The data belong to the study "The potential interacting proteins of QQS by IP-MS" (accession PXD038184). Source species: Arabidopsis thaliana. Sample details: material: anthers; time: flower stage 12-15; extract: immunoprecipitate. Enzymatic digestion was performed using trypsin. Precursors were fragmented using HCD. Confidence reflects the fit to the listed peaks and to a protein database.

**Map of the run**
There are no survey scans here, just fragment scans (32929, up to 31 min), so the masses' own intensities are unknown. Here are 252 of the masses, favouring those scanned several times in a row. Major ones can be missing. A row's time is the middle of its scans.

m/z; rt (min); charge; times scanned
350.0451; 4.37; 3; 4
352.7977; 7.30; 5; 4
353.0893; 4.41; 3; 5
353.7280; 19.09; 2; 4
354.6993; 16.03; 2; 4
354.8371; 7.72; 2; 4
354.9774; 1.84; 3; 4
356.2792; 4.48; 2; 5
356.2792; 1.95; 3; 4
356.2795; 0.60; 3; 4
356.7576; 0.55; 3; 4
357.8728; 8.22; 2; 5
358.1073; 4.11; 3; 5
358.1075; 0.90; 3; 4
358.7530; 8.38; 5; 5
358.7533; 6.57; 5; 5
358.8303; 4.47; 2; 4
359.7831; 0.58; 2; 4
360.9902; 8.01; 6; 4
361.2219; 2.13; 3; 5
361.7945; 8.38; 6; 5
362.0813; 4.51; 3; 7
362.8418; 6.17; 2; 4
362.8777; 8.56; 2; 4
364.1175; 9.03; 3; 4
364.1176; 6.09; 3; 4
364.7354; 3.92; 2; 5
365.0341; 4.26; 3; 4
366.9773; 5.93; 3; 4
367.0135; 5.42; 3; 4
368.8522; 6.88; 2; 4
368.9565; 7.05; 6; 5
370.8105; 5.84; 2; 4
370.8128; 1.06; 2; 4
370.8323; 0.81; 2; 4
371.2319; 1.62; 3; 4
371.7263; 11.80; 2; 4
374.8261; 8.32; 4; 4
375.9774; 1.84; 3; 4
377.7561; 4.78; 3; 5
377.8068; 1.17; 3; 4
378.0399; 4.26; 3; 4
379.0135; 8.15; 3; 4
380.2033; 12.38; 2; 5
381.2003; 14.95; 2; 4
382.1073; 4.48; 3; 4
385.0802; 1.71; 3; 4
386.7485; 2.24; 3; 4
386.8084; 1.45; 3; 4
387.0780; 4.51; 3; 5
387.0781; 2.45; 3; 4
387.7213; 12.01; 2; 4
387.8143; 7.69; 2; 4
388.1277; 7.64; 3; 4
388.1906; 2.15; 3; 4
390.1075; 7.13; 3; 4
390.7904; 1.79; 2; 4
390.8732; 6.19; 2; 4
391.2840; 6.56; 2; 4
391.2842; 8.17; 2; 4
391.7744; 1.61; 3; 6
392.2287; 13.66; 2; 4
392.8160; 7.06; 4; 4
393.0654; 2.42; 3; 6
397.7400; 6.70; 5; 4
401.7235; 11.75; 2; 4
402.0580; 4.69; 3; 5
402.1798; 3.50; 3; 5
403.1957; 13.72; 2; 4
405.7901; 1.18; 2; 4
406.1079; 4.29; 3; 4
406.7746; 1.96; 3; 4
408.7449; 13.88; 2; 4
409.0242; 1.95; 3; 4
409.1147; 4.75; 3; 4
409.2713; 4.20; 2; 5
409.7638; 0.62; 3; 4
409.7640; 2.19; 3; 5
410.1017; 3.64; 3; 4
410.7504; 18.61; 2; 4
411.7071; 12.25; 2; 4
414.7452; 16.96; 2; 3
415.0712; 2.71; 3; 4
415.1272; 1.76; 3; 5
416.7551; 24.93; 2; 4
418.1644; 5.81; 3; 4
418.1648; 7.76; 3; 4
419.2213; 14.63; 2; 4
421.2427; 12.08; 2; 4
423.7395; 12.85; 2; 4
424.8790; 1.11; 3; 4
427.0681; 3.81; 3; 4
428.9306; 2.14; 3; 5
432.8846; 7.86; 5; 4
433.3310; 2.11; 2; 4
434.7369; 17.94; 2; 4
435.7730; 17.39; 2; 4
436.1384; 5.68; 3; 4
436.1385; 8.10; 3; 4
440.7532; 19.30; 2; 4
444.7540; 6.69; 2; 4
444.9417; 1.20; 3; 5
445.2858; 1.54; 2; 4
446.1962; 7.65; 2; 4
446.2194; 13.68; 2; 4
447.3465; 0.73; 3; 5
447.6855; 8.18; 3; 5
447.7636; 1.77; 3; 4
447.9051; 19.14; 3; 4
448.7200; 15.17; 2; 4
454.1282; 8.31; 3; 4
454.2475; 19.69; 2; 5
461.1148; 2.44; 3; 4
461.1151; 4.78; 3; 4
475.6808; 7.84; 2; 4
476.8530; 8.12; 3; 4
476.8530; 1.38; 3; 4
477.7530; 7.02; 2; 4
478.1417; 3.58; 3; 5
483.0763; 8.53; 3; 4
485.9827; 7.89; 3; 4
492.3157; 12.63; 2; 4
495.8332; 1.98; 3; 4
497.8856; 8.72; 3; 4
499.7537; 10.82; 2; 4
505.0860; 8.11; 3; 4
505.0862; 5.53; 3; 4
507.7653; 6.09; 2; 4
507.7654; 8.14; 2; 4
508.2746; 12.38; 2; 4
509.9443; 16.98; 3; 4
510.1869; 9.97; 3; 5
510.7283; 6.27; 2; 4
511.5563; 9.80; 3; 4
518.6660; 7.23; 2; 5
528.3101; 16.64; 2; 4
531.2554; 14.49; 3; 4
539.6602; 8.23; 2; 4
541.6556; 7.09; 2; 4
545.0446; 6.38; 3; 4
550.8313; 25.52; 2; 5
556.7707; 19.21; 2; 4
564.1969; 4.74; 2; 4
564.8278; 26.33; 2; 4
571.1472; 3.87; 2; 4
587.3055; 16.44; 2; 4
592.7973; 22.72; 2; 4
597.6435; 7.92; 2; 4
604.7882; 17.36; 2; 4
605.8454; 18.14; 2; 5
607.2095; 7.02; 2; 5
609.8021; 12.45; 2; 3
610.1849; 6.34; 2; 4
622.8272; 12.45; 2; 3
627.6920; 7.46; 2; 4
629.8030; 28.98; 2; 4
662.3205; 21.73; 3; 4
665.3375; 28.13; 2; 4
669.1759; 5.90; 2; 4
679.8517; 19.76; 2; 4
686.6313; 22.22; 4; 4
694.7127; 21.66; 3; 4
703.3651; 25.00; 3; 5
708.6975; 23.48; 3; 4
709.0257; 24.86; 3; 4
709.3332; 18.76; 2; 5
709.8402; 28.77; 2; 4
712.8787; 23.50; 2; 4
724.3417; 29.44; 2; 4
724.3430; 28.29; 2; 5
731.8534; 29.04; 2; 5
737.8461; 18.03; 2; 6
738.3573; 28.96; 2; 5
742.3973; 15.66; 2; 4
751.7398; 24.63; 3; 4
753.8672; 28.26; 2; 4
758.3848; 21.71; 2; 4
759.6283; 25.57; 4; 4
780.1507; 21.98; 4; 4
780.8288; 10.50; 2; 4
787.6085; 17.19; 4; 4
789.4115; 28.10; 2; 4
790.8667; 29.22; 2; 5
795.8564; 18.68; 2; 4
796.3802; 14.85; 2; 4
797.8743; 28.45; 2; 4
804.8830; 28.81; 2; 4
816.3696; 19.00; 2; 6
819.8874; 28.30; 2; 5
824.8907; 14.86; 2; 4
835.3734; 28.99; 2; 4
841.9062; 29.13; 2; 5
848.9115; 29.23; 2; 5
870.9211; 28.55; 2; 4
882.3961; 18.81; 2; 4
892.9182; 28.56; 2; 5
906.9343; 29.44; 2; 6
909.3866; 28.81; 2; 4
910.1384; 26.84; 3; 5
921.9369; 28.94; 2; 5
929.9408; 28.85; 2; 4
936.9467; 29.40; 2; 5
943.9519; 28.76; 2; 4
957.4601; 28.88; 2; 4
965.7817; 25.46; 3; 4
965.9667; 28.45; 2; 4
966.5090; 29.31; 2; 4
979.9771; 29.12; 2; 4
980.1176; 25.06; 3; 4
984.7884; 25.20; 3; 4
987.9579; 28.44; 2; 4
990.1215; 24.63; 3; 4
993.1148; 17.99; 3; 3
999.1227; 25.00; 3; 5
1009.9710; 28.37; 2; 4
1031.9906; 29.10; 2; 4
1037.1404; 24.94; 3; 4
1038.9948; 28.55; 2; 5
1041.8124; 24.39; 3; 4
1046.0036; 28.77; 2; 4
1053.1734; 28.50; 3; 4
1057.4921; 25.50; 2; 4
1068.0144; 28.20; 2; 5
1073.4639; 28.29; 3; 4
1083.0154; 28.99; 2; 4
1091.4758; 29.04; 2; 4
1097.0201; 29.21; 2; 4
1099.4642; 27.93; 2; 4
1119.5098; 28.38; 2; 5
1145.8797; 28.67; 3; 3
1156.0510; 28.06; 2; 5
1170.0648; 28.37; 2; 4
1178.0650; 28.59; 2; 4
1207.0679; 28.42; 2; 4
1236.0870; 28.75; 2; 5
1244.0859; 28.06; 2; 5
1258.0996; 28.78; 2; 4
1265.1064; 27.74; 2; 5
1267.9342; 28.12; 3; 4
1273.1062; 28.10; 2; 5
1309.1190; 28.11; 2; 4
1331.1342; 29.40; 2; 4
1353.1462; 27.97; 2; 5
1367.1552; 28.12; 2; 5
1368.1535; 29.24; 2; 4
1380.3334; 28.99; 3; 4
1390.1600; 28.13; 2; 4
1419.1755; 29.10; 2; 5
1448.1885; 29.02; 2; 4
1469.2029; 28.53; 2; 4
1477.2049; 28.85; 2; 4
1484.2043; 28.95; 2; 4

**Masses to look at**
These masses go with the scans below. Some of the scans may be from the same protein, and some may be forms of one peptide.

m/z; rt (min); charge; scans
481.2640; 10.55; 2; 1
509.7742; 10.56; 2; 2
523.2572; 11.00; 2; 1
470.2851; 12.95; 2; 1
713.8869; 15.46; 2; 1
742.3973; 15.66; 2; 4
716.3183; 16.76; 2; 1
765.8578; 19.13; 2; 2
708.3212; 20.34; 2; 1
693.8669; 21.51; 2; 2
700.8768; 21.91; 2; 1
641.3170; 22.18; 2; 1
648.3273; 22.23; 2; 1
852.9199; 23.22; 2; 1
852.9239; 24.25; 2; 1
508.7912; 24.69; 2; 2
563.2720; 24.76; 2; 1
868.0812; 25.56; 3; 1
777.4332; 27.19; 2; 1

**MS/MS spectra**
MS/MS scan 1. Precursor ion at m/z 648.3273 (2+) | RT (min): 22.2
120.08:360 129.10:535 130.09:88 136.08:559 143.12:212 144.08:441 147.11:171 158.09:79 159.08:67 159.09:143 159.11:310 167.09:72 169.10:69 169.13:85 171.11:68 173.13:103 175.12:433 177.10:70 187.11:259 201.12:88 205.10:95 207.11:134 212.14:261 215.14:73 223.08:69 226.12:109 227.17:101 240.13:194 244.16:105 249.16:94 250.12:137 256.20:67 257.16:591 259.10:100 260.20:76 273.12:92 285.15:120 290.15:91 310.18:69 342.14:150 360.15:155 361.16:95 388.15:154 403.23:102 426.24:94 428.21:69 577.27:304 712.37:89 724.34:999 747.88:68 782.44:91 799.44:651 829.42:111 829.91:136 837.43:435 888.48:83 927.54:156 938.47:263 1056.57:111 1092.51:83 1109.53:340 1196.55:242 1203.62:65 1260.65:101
Interpreted peaks: 175.12 y1 +R, 290.15 y2 +D, 403.23 y3 +L, 577.27 y4 +C[Propionamide], 724.34 y5 +F, 837.43 y6 +I, 938.47 y7 +T, 1109.53 y9 +GN, 187.11 b2 +VS, 158.09 y1-NH3, 273.12 y2-NH3, 1092.51 y9-NH3, 169.10 b2-H2O, 226.12 b3-H2O, 159.11 a2, 259.10 internal-SGN, 360.15 internal-SGNT, 120.08 imm. F
Ranked matches:
* VSGNTIFC[Propionamide]LDR [90%]
Source protein: Coatomer subunit alpha-2 (At2g21390, Q9SJT9) (or a close relative)

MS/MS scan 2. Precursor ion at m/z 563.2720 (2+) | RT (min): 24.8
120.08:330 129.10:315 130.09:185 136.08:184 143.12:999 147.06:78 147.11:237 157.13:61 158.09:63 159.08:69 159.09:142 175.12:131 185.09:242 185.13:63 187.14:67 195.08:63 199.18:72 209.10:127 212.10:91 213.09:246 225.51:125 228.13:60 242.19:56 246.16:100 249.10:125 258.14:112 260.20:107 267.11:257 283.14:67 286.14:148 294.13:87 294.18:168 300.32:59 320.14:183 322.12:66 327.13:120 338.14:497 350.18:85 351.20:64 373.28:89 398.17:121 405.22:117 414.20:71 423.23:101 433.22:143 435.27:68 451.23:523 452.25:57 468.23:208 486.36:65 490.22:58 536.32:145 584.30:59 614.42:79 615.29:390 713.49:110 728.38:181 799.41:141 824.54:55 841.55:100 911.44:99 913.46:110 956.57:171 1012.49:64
Interpreted peaks: 147.11 y1 +K, 294.18 y2 +F, 468.23 y3 +C[Propionamide], 615.29 y4 +F, 728.38 y5 +I, 799.41 y6 +A, 913.46 y7 +N, 213.09 b2 +DP, 327.13 b3 +N, 398.17 b4 +A, 129.10 y1-H2O, 130.09 y1-NH3, 195.08 b2-H2O, 185.09 a2, 283.14 internal-PNA, 120.08 imm. F
Ranked matches:
* DPNAIFC[Propionamide]FK [90%]
Source protein: Small ribosomal subunit protein eS24y (RPS24B, Q8LC83)

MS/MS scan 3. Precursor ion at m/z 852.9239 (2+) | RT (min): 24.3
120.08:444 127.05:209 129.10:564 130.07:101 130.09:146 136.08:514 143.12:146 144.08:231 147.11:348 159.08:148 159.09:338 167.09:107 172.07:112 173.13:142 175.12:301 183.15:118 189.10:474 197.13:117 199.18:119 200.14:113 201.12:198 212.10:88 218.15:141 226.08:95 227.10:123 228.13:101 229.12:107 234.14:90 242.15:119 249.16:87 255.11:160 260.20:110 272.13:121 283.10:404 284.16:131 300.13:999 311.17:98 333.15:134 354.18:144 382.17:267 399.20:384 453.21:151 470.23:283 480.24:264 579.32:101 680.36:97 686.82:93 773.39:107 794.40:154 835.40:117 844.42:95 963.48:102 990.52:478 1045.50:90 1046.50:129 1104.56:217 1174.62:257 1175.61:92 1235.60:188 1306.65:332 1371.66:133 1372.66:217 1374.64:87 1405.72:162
Interpreted peaks: 147.11 y1 +K, 218.15 y2 +A, 480.24 y4 +FD, 579.32 y5 +V, 680.36 y6 +T, 794.40 y7 +N, 990.52 y9 +PV, 1104.56 y10 +N, 1235.60 y11 +M, 1306.65 y12 +A, 1405.72 y13 +V, 172.07 b1 +[Carbamidomethyl]-N, 300.13 b2 +Q, 399.20 b3 +V, 470.23 b4 +A, 1372.66 b12, 129.10 y1-H2O, 130.09 y1-NH3, 200.14 y2-H2O, 201.12 y2-NH3, 283.10 b2-NH3, 382.17 b3-NH3, 453.21 b4-NH3, 144.08 a1, 272.13 a2, 197.13 internal-PV, 212.10 internal-NP, 228.13 internal-QV, 311.17 internal-NPV, 120.08 imm. F
Ranked matches:
* [Carbamidomethyl]-NQVAMNPVNTVFDAK [85%]
* something else [15%]
Source protein: Heat shock 70 kDa protein 1 (HSP70-1, P22953) (or a close relative)

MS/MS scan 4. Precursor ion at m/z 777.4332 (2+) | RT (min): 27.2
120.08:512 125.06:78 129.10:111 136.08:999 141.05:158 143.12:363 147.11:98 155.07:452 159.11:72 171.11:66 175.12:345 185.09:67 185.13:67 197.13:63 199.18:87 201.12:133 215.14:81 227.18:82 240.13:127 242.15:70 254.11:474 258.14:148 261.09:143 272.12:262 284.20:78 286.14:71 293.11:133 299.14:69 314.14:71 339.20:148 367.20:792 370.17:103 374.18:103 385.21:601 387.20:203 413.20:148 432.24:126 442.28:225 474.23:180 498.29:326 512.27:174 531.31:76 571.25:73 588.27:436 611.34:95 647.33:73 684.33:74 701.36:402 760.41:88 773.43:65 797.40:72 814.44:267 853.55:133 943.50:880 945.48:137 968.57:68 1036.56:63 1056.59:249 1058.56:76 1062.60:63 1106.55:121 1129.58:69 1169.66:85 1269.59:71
Interpreted peaks: 147.11 y1 +K, 647.33 y6, 760.41 y7 +I, 1036.56 y9 +YL, 171.11 b1 +[Carbamidomethyl]-L, 258.14 b2 +S, 129.10 y1-H2O, 240.13 b2-H2O, 387.20 b3-H2O, 143.12 a1, 120.08 imm. F, 136.08 imm. Y
Ranked matches:
* [Carbamidomethyl]-LSFLYLITGNLDK [65%]
* something else [35%]
Source protein: Coatomer subunit alpha-2 (At2g21390, Q9SJT9) (or a close relative), if the peptide is right

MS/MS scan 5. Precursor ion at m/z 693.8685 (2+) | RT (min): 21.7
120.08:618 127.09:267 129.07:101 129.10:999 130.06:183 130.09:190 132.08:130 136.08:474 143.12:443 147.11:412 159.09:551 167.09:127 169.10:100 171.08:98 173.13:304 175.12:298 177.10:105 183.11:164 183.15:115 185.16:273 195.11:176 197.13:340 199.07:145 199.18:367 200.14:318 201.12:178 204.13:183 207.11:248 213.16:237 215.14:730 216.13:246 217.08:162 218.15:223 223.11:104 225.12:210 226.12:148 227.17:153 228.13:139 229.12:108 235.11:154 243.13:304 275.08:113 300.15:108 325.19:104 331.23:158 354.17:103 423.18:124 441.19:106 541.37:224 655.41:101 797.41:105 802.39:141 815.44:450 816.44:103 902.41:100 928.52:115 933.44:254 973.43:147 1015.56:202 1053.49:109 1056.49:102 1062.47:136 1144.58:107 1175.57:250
Interpreted peaks: 147.11 y1 +K, 218.15 y2 +A, 331.23 y3 +I, 541.37 y5 +PI, 655.41 y6 +N, 815.44 y7 +C[Carbamidomethyl], 928.52 y8 +I, 1015.56 y9 +S, 243.13 b2 +EL, 1056.49 b9, 129.10 y1-H2O, 130.09 y1-NH3, 200.14 y2-H2O, 201.12 y2-NH3, 225.12 b2-H2O, 354.17 b3-H2O, 441.19 b4-H2O, 215.14 a2, 325.19 internal-NPI
Ranked matches:
* ELESIC[Carbamidomethyl]NPIIAK [99%]
Source protein: Heat shock 70 kDa protein 1 (HSP70-1, P22953) (or a close relative)

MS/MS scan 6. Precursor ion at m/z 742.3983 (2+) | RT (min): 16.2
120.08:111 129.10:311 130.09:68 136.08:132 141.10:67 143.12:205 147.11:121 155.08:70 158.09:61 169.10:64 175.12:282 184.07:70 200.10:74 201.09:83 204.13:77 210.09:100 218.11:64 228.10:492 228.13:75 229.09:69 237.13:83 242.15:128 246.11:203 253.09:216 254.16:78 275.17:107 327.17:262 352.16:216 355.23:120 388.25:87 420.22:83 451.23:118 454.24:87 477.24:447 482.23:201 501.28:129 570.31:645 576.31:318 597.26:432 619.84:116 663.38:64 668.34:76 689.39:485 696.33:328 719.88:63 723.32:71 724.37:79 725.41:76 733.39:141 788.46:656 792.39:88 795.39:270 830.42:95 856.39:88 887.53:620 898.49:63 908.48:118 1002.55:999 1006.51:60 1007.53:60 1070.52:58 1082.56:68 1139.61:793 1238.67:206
Interpreted peaks: 175.12 y1 +R, 420.22 y4 +GST, 477.24 y5 +G, 576.31 y6 +V, 689.39 y7 +L, 788.46 y8 +V, 887.53 y9 +V, 1002.55 y10 +D, 1139.61 y11 +H, 570.31 y11²⁺, 1238.67 y12 +V, 619.84 y12²⁺, 246.11 b2 +[Carbamidomethyl]-ST, 482.23 b4 +VH, 597.26 b5 +D, 696.33 b6 +V, 795.39 b7 +V, 908.48 b8 +L, 158.09 y1-NH3, 228.10 b2-H2O, 327.17 b3-H2O, 218.11 a2, 454.24 a4, 733.39 precursor-H2O²⁺, 237.13 internal-VH, 253.09 internal-HD, 352.16 internal-VHD, 451.23 internal-VHDV
Ranked matches:
* [Carbamidomethyl]-STVHDVVLVGGSTR [70%]
* something else [30%]
Source protein: Heat shock 70 kDa protein 1 (HSP70-1, P22953), if the peptide is right

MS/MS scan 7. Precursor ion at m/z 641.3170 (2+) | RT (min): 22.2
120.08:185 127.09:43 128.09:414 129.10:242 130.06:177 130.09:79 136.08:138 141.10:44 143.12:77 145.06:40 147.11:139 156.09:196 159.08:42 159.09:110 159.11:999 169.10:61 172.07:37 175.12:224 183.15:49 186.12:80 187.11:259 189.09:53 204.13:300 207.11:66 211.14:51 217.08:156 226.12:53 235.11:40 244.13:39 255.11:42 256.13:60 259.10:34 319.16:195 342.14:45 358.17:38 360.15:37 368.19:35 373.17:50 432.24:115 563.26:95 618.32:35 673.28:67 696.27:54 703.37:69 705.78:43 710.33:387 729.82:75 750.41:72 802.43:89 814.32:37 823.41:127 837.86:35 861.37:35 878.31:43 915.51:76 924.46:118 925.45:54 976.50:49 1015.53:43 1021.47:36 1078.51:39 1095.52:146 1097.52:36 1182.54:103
Against scan 1, the neutral mass is about 14.02 Da lighter. The peaks in common include that scan's b2 and y1. Moved by the same mass: scan 1's y4 to 563.26, y5 to 710.33, y6 to 823.41, y7 to 924.46, y9 to 1095.52.
Interpreted peaks: 175.12 y1 +R, 563.26 y4 +C[Carbamidomethyl]LD, 710.33 y5 +F, 823.41 y6 +I, 924.46 y7 +T, 1095.52 y9 +GN, 1182.54 y10 +S, 187.11 b2 +VS, 244.13 b3 +G, 358.17 b4 +N, 1021.47 y8-NH3, 169.10 b2-H2O, 226.12 b3-H2O, 159.11 a2, 145.06 internal-SG, 172.07 internal-GN, 259.10 internal-SGN, 120.08 imm. F
Ranked matches:
* VSGNTIFC[Carbamidomethyl]LDR [99%]
Source protein: Coatomer subunit alpha-2 (At2g21390, Q9SJT9) (or a close relative)

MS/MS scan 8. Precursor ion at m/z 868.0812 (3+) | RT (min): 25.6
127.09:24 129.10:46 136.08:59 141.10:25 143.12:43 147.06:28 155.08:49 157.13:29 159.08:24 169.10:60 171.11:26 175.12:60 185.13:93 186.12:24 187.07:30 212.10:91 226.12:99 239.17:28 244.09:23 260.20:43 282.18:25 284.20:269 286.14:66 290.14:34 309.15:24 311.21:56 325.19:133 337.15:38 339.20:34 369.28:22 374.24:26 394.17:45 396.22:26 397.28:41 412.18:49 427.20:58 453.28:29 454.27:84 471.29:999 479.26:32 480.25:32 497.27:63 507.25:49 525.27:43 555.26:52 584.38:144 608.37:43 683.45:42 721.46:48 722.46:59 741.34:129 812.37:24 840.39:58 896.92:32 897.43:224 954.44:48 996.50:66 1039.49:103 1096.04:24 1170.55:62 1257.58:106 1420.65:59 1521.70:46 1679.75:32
Interpreted peaks: 175.12 y1 +R, 290.14 y2 +D, 427.20 y3 +H, 555.26 y4 +Q, 741.34 y5 +W, 897.43 y7 +GV, 996.50 y8 +V, 1170.55 y9 +C[Propionamide], 1257.58 y10 +S, 1420.65 y11 +Y, 1521.70 y12 +T, 1679.75 y14 +GT, 840.39 y14²⁺, 896.92 y15²⁺ +L, 954.44 y16²⁺ +D, 1039.49 y18²⁺ +GI, 1096.04 y19²⁺ +I, 187.07 b2 +GE, 244.09 b3 +G, 412.18 b5 +PA, 525.27 b6 +I, 394.17 b5-H2O, 507.25 b6-H2O, 159.08 a2, 497.27 a6, 226.12 internal-GPA, 282.18 internal-PAI, 284.20 internal-IGI, 286.14 internal-GID, 339.20 internal-GPAI, 136.08 imm. Y
Ranked matches:
* GEGPAIGIDLGTTYSC[Propionamide]VGVWQHDR [90%]
Source protein: Heat shock 70 kDa protein 1 (HSP70-1, P22953) (or a close relative)

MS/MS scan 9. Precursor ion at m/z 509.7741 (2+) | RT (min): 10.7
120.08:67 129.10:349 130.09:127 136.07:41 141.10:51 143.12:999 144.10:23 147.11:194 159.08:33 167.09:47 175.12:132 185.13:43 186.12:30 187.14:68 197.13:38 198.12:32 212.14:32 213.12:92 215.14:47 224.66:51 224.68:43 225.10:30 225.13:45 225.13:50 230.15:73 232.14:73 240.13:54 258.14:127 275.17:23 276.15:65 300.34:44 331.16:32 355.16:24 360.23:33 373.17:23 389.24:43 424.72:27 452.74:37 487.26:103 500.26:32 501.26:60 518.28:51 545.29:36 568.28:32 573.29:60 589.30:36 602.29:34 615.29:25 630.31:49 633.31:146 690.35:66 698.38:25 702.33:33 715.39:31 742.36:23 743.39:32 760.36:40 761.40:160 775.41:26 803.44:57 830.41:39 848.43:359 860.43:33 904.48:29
Interpreted peaks: 147.11 y1 +K, 276.15 y2 +E, 389.24 y3 +I, 518.28 y4 +E, 633.31 y5 +D, 761.40 y6 +K, 848.43 y7 +S, 424.72 y7²⁺, 258.14 b2 +[Carbamidomethyl]-LS, 501.26 b4 +KD, 630.31 b5 +E, 743.39 b6 +I, 129.10 y1-H2O, 130.09 y1-NH3, 500.26 y4-H2O, 615.29 y5-H2O, 830.41 y7-H2O, 240.13 b2-H2O, 143.12 a1, 230.15 a2, 715.39 a6, 331.16 internal-SKD, 355.16 internal-KDE-H2O, 373.17 internal-KDE
Ranked matches:
* [Carbamidomethyl]-LSKDEIEK [85%]
* something else [15%]
Source protein: Heat shock 70 kDa protein 1 (HSP70-1, P22953) (or a close relative)

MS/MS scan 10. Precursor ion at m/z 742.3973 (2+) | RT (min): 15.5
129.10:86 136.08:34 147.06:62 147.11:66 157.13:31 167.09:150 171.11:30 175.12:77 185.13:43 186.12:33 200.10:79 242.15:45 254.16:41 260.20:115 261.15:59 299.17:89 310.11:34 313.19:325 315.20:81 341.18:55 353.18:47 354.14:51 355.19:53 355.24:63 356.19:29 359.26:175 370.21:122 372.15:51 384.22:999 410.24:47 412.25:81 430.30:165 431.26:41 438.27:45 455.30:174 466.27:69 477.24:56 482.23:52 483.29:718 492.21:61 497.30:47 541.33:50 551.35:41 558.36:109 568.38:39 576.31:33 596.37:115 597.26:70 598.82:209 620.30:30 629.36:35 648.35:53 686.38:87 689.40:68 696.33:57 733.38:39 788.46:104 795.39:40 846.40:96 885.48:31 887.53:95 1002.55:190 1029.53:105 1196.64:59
Interpreted peaks: 175.12 y1 +R, 477.24 y5, 576.31 y6 +V, 689.40 y7 +L, 788.46 y8 +V, 887.53 y9 +V, 1002.55 y10 +D, 1196.64 y11 +H[Carbamidomethyl], 598.82 y11²⁺, 648.35 y12²⁺ +V, 482.23 b4, 597.26 b5 +D, 696.33 b6 +V, 795.39 b7 +V, 733.38 precursor-H2O²⁺
Ranked matches:
* STVH[Carbamidomethyl]DVVLVGGSTR [90%]
Source protein: Heat shock 70 kDa protein 1 (HSP70-1, P22953)

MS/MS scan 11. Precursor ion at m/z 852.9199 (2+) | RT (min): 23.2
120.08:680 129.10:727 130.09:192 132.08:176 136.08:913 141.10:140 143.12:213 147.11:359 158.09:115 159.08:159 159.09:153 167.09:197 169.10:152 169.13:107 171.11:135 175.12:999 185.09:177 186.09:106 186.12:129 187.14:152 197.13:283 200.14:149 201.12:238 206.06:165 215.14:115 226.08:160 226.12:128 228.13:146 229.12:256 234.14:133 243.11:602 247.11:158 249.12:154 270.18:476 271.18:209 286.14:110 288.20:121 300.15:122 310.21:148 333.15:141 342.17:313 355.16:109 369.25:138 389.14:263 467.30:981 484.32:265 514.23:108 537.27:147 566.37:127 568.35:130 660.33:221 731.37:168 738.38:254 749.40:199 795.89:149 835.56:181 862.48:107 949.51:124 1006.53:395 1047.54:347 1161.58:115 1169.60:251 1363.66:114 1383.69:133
Interpreted peaks: 147.11 y1 +K, 537.27 y4 +FD[Carbamidomethyl]A, 1047.54 y9, 1161.58 y10 +N, 1363.66 y12 +AM, 795.89 y14²⁺ +QV, 243.11 b2 +NQ, 342.17 b3 +V, 129.10 y1-H2O, 130.09 y1-NH3, 200.14 y2-H2O, 201.12 y2-NH3, 226.08 b2-NH3, 120.08 imm. F
Ranked matches:
* NQVAMNPVNTVFD[Carbamidomethyl]AK [75%]
* something else [25%]
Source protein: Heat shock 70 kDa protein 1 (HSP70-1, P22953) (or a close relative), if the peptide is right

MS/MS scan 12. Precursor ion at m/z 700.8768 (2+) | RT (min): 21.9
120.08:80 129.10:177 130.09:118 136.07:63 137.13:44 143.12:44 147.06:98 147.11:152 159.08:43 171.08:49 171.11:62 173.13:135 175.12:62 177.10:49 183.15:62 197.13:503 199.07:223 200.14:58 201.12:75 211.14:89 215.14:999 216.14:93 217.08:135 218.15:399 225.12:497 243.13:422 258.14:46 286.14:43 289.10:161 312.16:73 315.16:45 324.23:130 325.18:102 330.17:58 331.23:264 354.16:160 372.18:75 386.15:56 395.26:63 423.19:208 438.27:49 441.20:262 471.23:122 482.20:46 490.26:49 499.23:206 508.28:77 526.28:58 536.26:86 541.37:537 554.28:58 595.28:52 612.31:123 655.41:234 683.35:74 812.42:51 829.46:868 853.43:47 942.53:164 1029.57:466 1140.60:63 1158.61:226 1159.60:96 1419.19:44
Compared with scan 5, this peptide measures about 14.02 Da heavier. Recurring here: that scan's b2, y1, y2, y3, y5 and y6. Shifted by that mass: scan 5's y7 to 829.46, y8 to 942.53, y9 to 1029.57.
Interpreted peaks: 147.11 y1 +K, 218.15 y2 +A, 331.23 y3 +I, 541.37 y5 +PI, 655.41 y6 +N, 829.46 y7 +C[Propionamide], 942.53 y8 +I, 1029.57 y9 +S, 1158.61 y10 +E, 243.13 b2 +EL, 372.18 b3 +E, 129.10 y1-H2O, 130.09 y1-NH3, 200.14 y2-H2O, 201.12 y2-NH3, 1140.60 y10-H2O, 225.12 b2-H2O, 354.16 b3-H2O, 441.20 b4-H2O, 554.28 b5-H2O, 215.14 a2, 183.15 internal-PI-CO, 199.07 internal-ES-H2O, 211.14 internal-PI, 217.08 internal-ES, 289.10 internal-C[Propionamide]N, 312.16 internal-LES-H2O, 324.23 internal-PII, 325.18 internal-NPI, 330.17 internal-LES, 386.15 internal-C[Propionamide]NP, 395.26 internal-PIIA, 438.27 internal-NPII, 499.23 internal-IC[Propionamide]NP
Ranked matches:
* ELESIC[Propionamide]NPIIAK [90%]
Source protein: Heat shock 70 kDa protein 1 (HSP70-1, P22953) (or a close relative)

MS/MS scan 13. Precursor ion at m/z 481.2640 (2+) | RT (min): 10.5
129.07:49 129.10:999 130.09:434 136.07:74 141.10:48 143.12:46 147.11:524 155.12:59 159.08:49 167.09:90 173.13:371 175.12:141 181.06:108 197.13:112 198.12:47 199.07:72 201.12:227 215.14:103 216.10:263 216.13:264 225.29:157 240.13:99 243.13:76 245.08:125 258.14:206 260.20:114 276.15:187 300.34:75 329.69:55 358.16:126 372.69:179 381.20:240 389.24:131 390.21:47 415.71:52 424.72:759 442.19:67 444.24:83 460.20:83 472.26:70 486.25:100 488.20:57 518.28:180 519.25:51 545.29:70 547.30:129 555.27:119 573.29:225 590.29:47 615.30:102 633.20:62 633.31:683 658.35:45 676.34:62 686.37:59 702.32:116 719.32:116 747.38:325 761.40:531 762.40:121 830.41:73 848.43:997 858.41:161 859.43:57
Relative to scan 9, the neutral mass is about 57.02 Da lighter. The peaks in common include that scan's y1, y2, y3, y4, y5, y6, y7 and y7²⁺. Shifted by that mass: that scan's b2 to 201.12, b4 to 444.24, b5 to 573.29, b6 to 686.37.
Interpreted peaks: 147.11 y1 +K, 276.15 y2 +E, 389.24 y3 +I, 518.28 y4 +E, 633.31 y5 +D, 761.40 y6 +K, 381.20 y6²⁺, 848.43 y7 +S, 424.72 y7²⁺, 201.12 b2 +LS, 444.24 b4 +KD, 573.29 b5 +E, 686.37 b6 +I, 129.10 y1-H2O, 130.09 y1-NH3, 258.14 y2-H2O, 615.30 y5-H2O, 372.69 y6-NH3²⁺, 415.71 y7-H2O²⁺, 555.27 b5-H2O, 173.13 a2, 545.29 a5, 472.26 precursor-H2O²⁺, 198.12 internal-SK-H2O, 215.14 internal-EI-CO, 216.13 internal-SK, 243.13 internal-EI, 245.08 internal-DE, 358.16 internal-DEI, 460.20 internal-SKDE, 486.25 internal-KDEI
Ranked matches:
* LSKDEIEK [95%]
Source protein: Heat shock 70 kDa protein 1 (HSP70-1, P22953) (or a close relative)

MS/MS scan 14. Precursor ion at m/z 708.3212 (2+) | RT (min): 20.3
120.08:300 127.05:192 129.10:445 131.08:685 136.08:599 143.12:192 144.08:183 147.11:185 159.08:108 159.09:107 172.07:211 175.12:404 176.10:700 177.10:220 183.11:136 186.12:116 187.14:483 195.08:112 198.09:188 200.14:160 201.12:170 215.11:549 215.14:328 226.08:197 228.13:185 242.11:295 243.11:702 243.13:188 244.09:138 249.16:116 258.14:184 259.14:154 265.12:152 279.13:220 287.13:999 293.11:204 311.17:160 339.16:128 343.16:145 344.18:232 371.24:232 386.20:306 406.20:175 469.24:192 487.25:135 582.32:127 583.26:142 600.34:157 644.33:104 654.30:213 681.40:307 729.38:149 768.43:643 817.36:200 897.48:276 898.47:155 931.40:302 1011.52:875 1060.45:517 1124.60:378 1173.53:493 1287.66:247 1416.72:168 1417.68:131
Interpreted peaks: 175.12 y1 +R, 583.26 y4 +YNM, 654.30 y5 +A, 817.36 y6 +Y, 931.40 y7 +N, 1060.45 y8 +E, 1173.53 y9 +L, 172.07 b1 +[Carbamidomethyl]-N, 243.11 b2 +A, 226.08 b2-NH3, 339.16 b3-NH3, 144.08 a1, 215.11 a2, 136.08 imm. Y
Ranked matches:
* [Carbamidomethyl]-NALENYAYNMR [70%]
* something else [30%]
Source protein: Heat shock 70 kDa protein 1 (HSP70-1, P22953) (or a close relative), if the peptide is right

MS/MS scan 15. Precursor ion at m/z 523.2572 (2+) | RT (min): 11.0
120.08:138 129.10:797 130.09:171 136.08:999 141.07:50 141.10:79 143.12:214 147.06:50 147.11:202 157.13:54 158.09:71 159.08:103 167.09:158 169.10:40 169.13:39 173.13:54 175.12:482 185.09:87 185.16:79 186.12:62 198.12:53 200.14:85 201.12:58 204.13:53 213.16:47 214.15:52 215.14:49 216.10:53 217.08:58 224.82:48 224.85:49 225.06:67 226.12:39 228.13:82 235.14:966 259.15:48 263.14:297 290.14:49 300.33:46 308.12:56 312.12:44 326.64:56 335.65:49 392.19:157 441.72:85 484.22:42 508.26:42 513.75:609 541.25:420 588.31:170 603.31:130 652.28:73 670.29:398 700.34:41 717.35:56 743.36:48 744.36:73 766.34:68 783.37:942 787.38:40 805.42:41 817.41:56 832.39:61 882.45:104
Interpreted peaks: 175.12 y1 +R, 290.14 y2 +D, 541.25 y4 +GH[Carbamidomethyl], 670.29 y5 +E, 335.65 y5²⁺, 783.37 y6 +L, 392.19 y6²⁺, 882.45 y7 +V, 441.72 y7²⁺, 263.14 b2 +YV, 158.09 y1-NH3, 652.28 y5-H2O, 326.64 y5-H2O²⁺, 766.34 y6-NH3, 235.14 a2, 185.16 internal-VL-CO, 213.16 internal-VL, 136.08 imm. Y
Ranked matches:
* YVLEGH[Carbamidomethyl]DR [70%]
* something else [30%]
Source protein: Coatomer subunit alpha-2 (At2g21390, Q9SJT9) (or a close relative), if the peptide is right

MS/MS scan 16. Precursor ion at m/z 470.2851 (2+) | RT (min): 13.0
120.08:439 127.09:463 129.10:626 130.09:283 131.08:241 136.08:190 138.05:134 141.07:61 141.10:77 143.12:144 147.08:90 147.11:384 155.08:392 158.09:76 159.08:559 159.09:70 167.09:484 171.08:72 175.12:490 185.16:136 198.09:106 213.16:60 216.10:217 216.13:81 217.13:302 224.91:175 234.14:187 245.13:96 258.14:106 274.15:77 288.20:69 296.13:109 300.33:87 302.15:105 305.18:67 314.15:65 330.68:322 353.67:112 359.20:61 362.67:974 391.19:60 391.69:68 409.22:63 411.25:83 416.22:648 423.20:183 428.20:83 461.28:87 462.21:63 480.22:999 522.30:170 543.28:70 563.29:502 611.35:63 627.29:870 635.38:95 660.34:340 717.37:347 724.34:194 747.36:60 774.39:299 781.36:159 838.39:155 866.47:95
Interpreted peaks: 147.11 y1 +K, 234.14 y2 +S, 305.18 y3 +A, 296.13 b2 +H[Carbamidomethyl]T, 409.22 b3 +I, 522.30 b4 +I, 635.38 b5 +I, 129.10 y1-H2O, 130.09 y1-NH3, 216.13 y2-H2O, 167.09 a1, 461.28 precursor-H2O²⁺
Ranked matches:
* H[Carbamidomethyl]TIIIASK [30%]
* [Carbamidomethyl]-HTIIIASK [5%]
* something else [65%]
Source protein: Coatomer subunit alpha-2 (At2g21390, Q9SJT9) (or a close relative), if the peptide is right

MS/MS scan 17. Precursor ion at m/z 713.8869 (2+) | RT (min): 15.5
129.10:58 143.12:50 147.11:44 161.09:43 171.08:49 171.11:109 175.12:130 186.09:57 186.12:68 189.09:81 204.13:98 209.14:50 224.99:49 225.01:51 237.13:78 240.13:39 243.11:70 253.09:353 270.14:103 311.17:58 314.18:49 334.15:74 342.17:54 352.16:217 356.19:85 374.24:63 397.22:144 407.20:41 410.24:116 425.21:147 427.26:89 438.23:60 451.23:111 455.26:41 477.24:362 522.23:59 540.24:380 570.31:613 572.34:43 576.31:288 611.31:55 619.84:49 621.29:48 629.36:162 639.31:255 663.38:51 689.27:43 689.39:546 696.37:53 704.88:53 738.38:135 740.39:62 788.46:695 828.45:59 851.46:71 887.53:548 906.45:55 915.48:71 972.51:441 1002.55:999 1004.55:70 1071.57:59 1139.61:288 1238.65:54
Relative to scan 10, the neutral mass is about 57.02 Da lighter. Recurring here: that scan's y1, y5, y6, y7, y8, y9 and y10. Shifted by that mass: scan 10's b4 to 425.21, b5 to 540.24, b6 to 639.31, b7 to 738.38, y11 to 1139.61.
Interpreted peaks: 175.12 y1 +R, 477.24 y5, 576.31 y6 +V, 689.39 y7 +L, 788.46 y8 +V, 887.53 y9 +V, 1002.55 y10 +D, 1139.61 y11 +H, 570.31 y11²⁺, 619.84 y12²⁺ +V, 189.09 b2 +ST, 425.21 b4 +VH, 540.24 b5 +D, 639.31 b6 +V, 738.38 b7 +V, 851.46 b8 +L, 171.08 b2-H2O, 270.14 b3-H2O, 407.20 b4-H2O, 522.23 b5-H2O, 621.29 b6-H2O, 161.09 a2, 397.22 a4, 611.31 a6, 704.88 precursor-H2O²⁺, 209.14 internal-VH-CO, 237.13 internal-VH, 253.09 internal-HD, 352.16 internal-VHD, 451.23 internal-VHDV
Ranked matches:
* STVHDVVLVGGSTR [99%]
Source protein: Heat shock 70 kDa protein 1 (HSP70-1, P22953)

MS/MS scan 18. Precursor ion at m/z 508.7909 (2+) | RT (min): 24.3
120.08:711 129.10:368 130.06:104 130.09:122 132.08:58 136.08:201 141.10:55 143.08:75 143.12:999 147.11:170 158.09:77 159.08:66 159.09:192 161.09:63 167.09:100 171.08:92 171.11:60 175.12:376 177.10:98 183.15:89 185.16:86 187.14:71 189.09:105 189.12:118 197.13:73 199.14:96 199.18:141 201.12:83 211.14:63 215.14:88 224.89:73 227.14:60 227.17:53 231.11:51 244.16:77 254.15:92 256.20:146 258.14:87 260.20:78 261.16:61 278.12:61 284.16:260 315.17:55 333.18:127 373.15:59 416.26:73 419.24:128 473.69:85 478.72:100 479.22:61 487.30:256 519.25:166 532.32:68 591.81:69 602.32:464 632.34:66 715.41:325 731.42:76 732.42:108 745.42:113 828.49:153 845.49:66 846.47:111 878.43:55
Interpreted peaks: 175.12 y1 +R, 416.26 y4 +LAG, 487.30 y5 +A, 602.32 y6 +D, 715.41 y7 +I, 828.49 y8 +L, 189.09 b2 +ST, 158.09 y1-NH3, 171.08 b2-H2O, 284.16 b3-H2O, 161.09 a2
Ranked matches:
* STLIDALAGR [50%]
* STLLDALAGR [50%]
Source protein: ABC transporter G family member 19 (ABCG19, Q9M3D6) (or a close relative)

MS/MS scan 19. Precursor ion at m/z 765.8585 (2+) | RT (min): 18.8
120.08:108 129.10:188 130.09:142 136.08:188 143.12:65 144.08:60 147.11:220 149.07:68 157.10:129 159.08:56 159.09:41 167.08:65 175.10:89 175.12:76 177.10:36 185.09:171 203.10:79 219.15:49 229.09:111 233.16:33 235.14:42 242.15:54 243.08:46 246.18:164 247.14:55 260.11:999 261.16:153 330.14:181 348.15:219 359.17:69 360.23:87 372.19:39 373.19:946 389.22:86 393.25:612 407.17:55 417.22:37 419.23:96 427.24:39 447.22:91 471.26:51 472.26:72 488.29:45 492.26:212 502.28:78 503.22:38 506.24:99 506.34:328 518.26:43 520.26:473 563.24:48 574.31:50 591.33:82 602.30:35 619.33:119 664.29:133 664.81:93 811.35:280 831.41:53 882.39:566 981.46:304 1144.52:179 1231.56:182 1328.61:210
Interpreted peaks: 175.12 y1 +R, 563.24 y4 +D[Carbamidomethyl]SE, 664.29 y5 +T, 811.35 y6 +F, 882.39 y7 +A, 981.46 y8 +V, 1144.52 y9 +Y, 1231.56 y10 +S, 1328.61 y11 +P, 664.81 y11²⁺, 203.10 b2 +TT, 185.09 b2-H2O, 330.14 internal-PSY-H2O, 348.15 internal-PSY, 447.22 internal-PSYV, 518.26 internal-PSYVA, 120.08 imm. F, 136.08 imm. Y
Ranked matches:
* TTPSYVAFTD[Carbamidomethyl]SER [40%]
* TTPSYVAFTDSE[Carbamidomethyl]R [35%]
* something else [25%]
Source protein: Heat shock 70 kDa protein 1 (HSP70-1, P22953) (or a close relative), if the peptide is right

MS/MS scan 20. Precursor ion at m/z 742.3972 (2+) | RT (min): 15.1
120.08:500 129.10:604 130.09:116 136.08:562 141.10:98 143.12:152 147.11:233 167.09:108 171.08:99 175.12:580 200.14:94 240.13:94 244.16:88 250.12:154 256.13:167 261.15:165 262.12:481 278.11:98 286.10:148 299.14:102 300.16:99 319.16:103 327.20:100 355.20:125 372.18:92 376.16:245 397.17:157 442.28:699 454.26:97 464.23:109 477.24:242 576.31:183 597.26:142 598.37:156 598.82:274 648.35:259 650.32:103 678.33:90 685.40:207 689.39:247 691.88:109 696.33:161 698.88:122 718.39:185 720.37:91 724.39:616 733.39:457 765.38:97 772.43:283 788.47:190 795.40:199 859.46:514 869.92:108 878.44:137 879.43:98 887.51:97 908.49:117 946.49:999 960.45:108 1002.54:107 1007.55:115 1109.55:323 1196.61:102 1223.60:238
Same precursor as scan 10 and at about the same time. The peaks in common include that scan's y1, y5, y6, y7, y8, y10, y11²⁺ and y12²⁺.
Interpreted peaks: 175.12 y1 +R, 477.24 y5, 576.31 y6 +V, 689.39 y7 +L, 788.47 y8 +V, 1002.54 y10 +DV, 598.82 y11²⁺ +H[Carbamidomethyl], 648.35 y12²⁺ +V, 698.88 y13²⁺ +T, 597.26 b5, 696.33 b6 +V, 795.40 b7 +V, 908.49 b8 +L, 1007.55 b9 +V, 171.08 b2-H2O, 464.23 b4-H2O, 678.33 b6-H2O, 733.39 precursor-H2O²⁺, 327.20 internal-LVGG
Ranked matches:
* STVH[Carbamidomethyl]DVVLVGGSTR [75%]
* something else [25%]
Source protein: Heat shock 70 kDa protein 1 (HSP70-1, P22953), if the peptide is right

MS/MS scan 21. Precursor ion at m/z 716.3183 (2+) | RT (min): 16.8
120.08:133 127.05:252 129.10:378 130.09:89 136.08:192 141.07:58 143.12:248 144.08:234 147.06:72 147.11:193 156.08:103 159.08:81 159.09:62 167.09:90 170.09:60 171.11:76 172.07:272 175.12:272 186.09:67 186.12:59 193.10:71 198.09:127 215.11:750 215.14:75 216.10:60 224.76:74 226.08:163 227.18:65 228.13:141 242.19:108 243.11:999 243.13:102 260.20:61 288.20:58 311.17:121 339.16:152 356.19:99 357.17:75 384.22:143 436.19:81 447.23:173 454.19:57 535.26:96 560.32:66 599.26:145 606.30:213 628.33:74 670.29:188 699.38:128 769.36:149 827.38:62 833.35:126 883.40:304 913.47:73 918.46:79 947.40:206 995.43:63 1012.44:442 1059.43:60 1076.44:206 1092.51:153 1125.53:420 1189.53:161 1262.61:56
Interpreted peaks: 175.12 y1 +R, 436.19 y3 +NM[Oxidation], 599.26 y4 +Y, 670.29 y5 +A, 833.35 y6 +Y, 947.40 y7 +N, 1076.44 y8 +E, 1189.53 y9 +L, 172.07 b1 +[Carbamidomethyl]-N, 243.11 b2 +A, 356.19 b3 +L, 535.26 y4-CH4SO, 606.30 y5-CH4SO, 769.36 y6-CH4SO, 883.40 y7-CH4SO, 1012.44 y8-CH4SO, 1059.43 y8-NH3, 1125.53 y9-CH4SO, 226.08 b2-NH3, 339.16 b3-NH3, 144.08 a1, 215.11 a2, 215.14 internal-LE-CO, 243.13 internal-LE, 136.08 imm. Y
Ranked matches:
* [Carbamidomethyl]-NALENYAYNM[Oxidation]R [80%]
* something else [20%]
Source protein: Heat shock 70 kDa protein 1 (HSP70-1, P22953) (or a close relative), if the peptide is right

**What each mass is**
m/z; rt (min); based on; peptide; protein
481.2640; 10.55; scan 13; LSKDEIEK; HSP70-1 (or a close relative)
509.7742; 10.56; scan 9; [Carbamidomethyl]-LSKDEIEK; HSP70-1 (or a close relative)
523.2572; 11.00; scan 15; YVLEGH[Carbamidomethyl]DR (uncertain); At2g21390 (or a close relative), if the peptide is right
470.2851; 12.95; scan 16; H[Carbamidomethyl]TIIIASK (only a guess); At2g21390 (or a close relative), if the peptide is right
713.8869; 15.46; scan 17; STVHDVVLVGGSTR; HSP70-1
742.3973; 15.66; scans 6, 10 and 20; STVH[Carbamidomethyl]DVVLVGGSTR; HSP70-1
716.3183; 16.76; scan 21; [Carbamidomethyl]-NALENYAYNM[Oxidation]R (uncertain); HSP70-1 (or a close relative), if the peptide is right
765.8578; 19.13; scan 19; TTPSYVAFTD[Carbamidomethyl]SER (only a guess); HSP70-1 (or a close relative), if the peptide is right
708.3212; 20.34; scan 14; [Carbamidomethyl]-NALENYAYNMR (uncertain); HSP70-1 (or a close relative), if the peptide is right
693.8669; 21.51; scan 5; ELESIC[Carbamidomethyl]NPIIAK; HSP70-1 (or a close relative)
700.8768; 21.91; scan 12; ELESIC[Propionamide]NPIIAK; HSP70-1 (or a close relative)
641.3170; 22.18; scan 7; VSGNTIFC[Carbamidomethyl]LDR; At2g21390 (or a close relative)
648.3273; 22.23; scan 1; VSGNTIFC[Propionamide]LDR; At2g21390 (or a close relative)
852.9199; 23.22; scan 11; NQVAMNPVNTVFD[Carbamidomethyl]AK (uncertain); HSP70-1 (or a close relative), if the peptide is right
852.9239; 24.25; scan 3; [Carbamidomethyl]-NQVAMNPVNTVFDAK; HSP70-1 (or a close relative)
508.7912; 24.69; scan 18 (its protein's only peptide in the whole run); STLIDALAGR (I or L uncertain); ABCG19 (or a close relative) (rests on one peptide)
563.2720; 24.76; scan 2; DPNAIFC[Propionamide]FK; RPS24B
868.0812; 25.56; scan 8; GEGPAIGIDLGTTYSC[Propionamide]VGVWQHDR; HSP70-1 (or a close relative)
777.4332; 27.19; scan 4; [Carbamidomethyl]-LSFLYLITGNLDK (uncertain); At2g21390 (or a close relative), if the peptide is right

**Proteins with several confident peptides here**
- Scans 3, 5, 8, 9, 10, 12, 13 and 17: 5 peptides of Heat shock 70 kDa protein 1 (HSP70-1, P22953). These scans cover residues 5-28, 60-74, 335-348, 516-523 and 604-615 of its 651 residues. 4 of the peptides could also come from a close relative. Scans 6, 11, 14, 19, 20 and 21 may belong here too.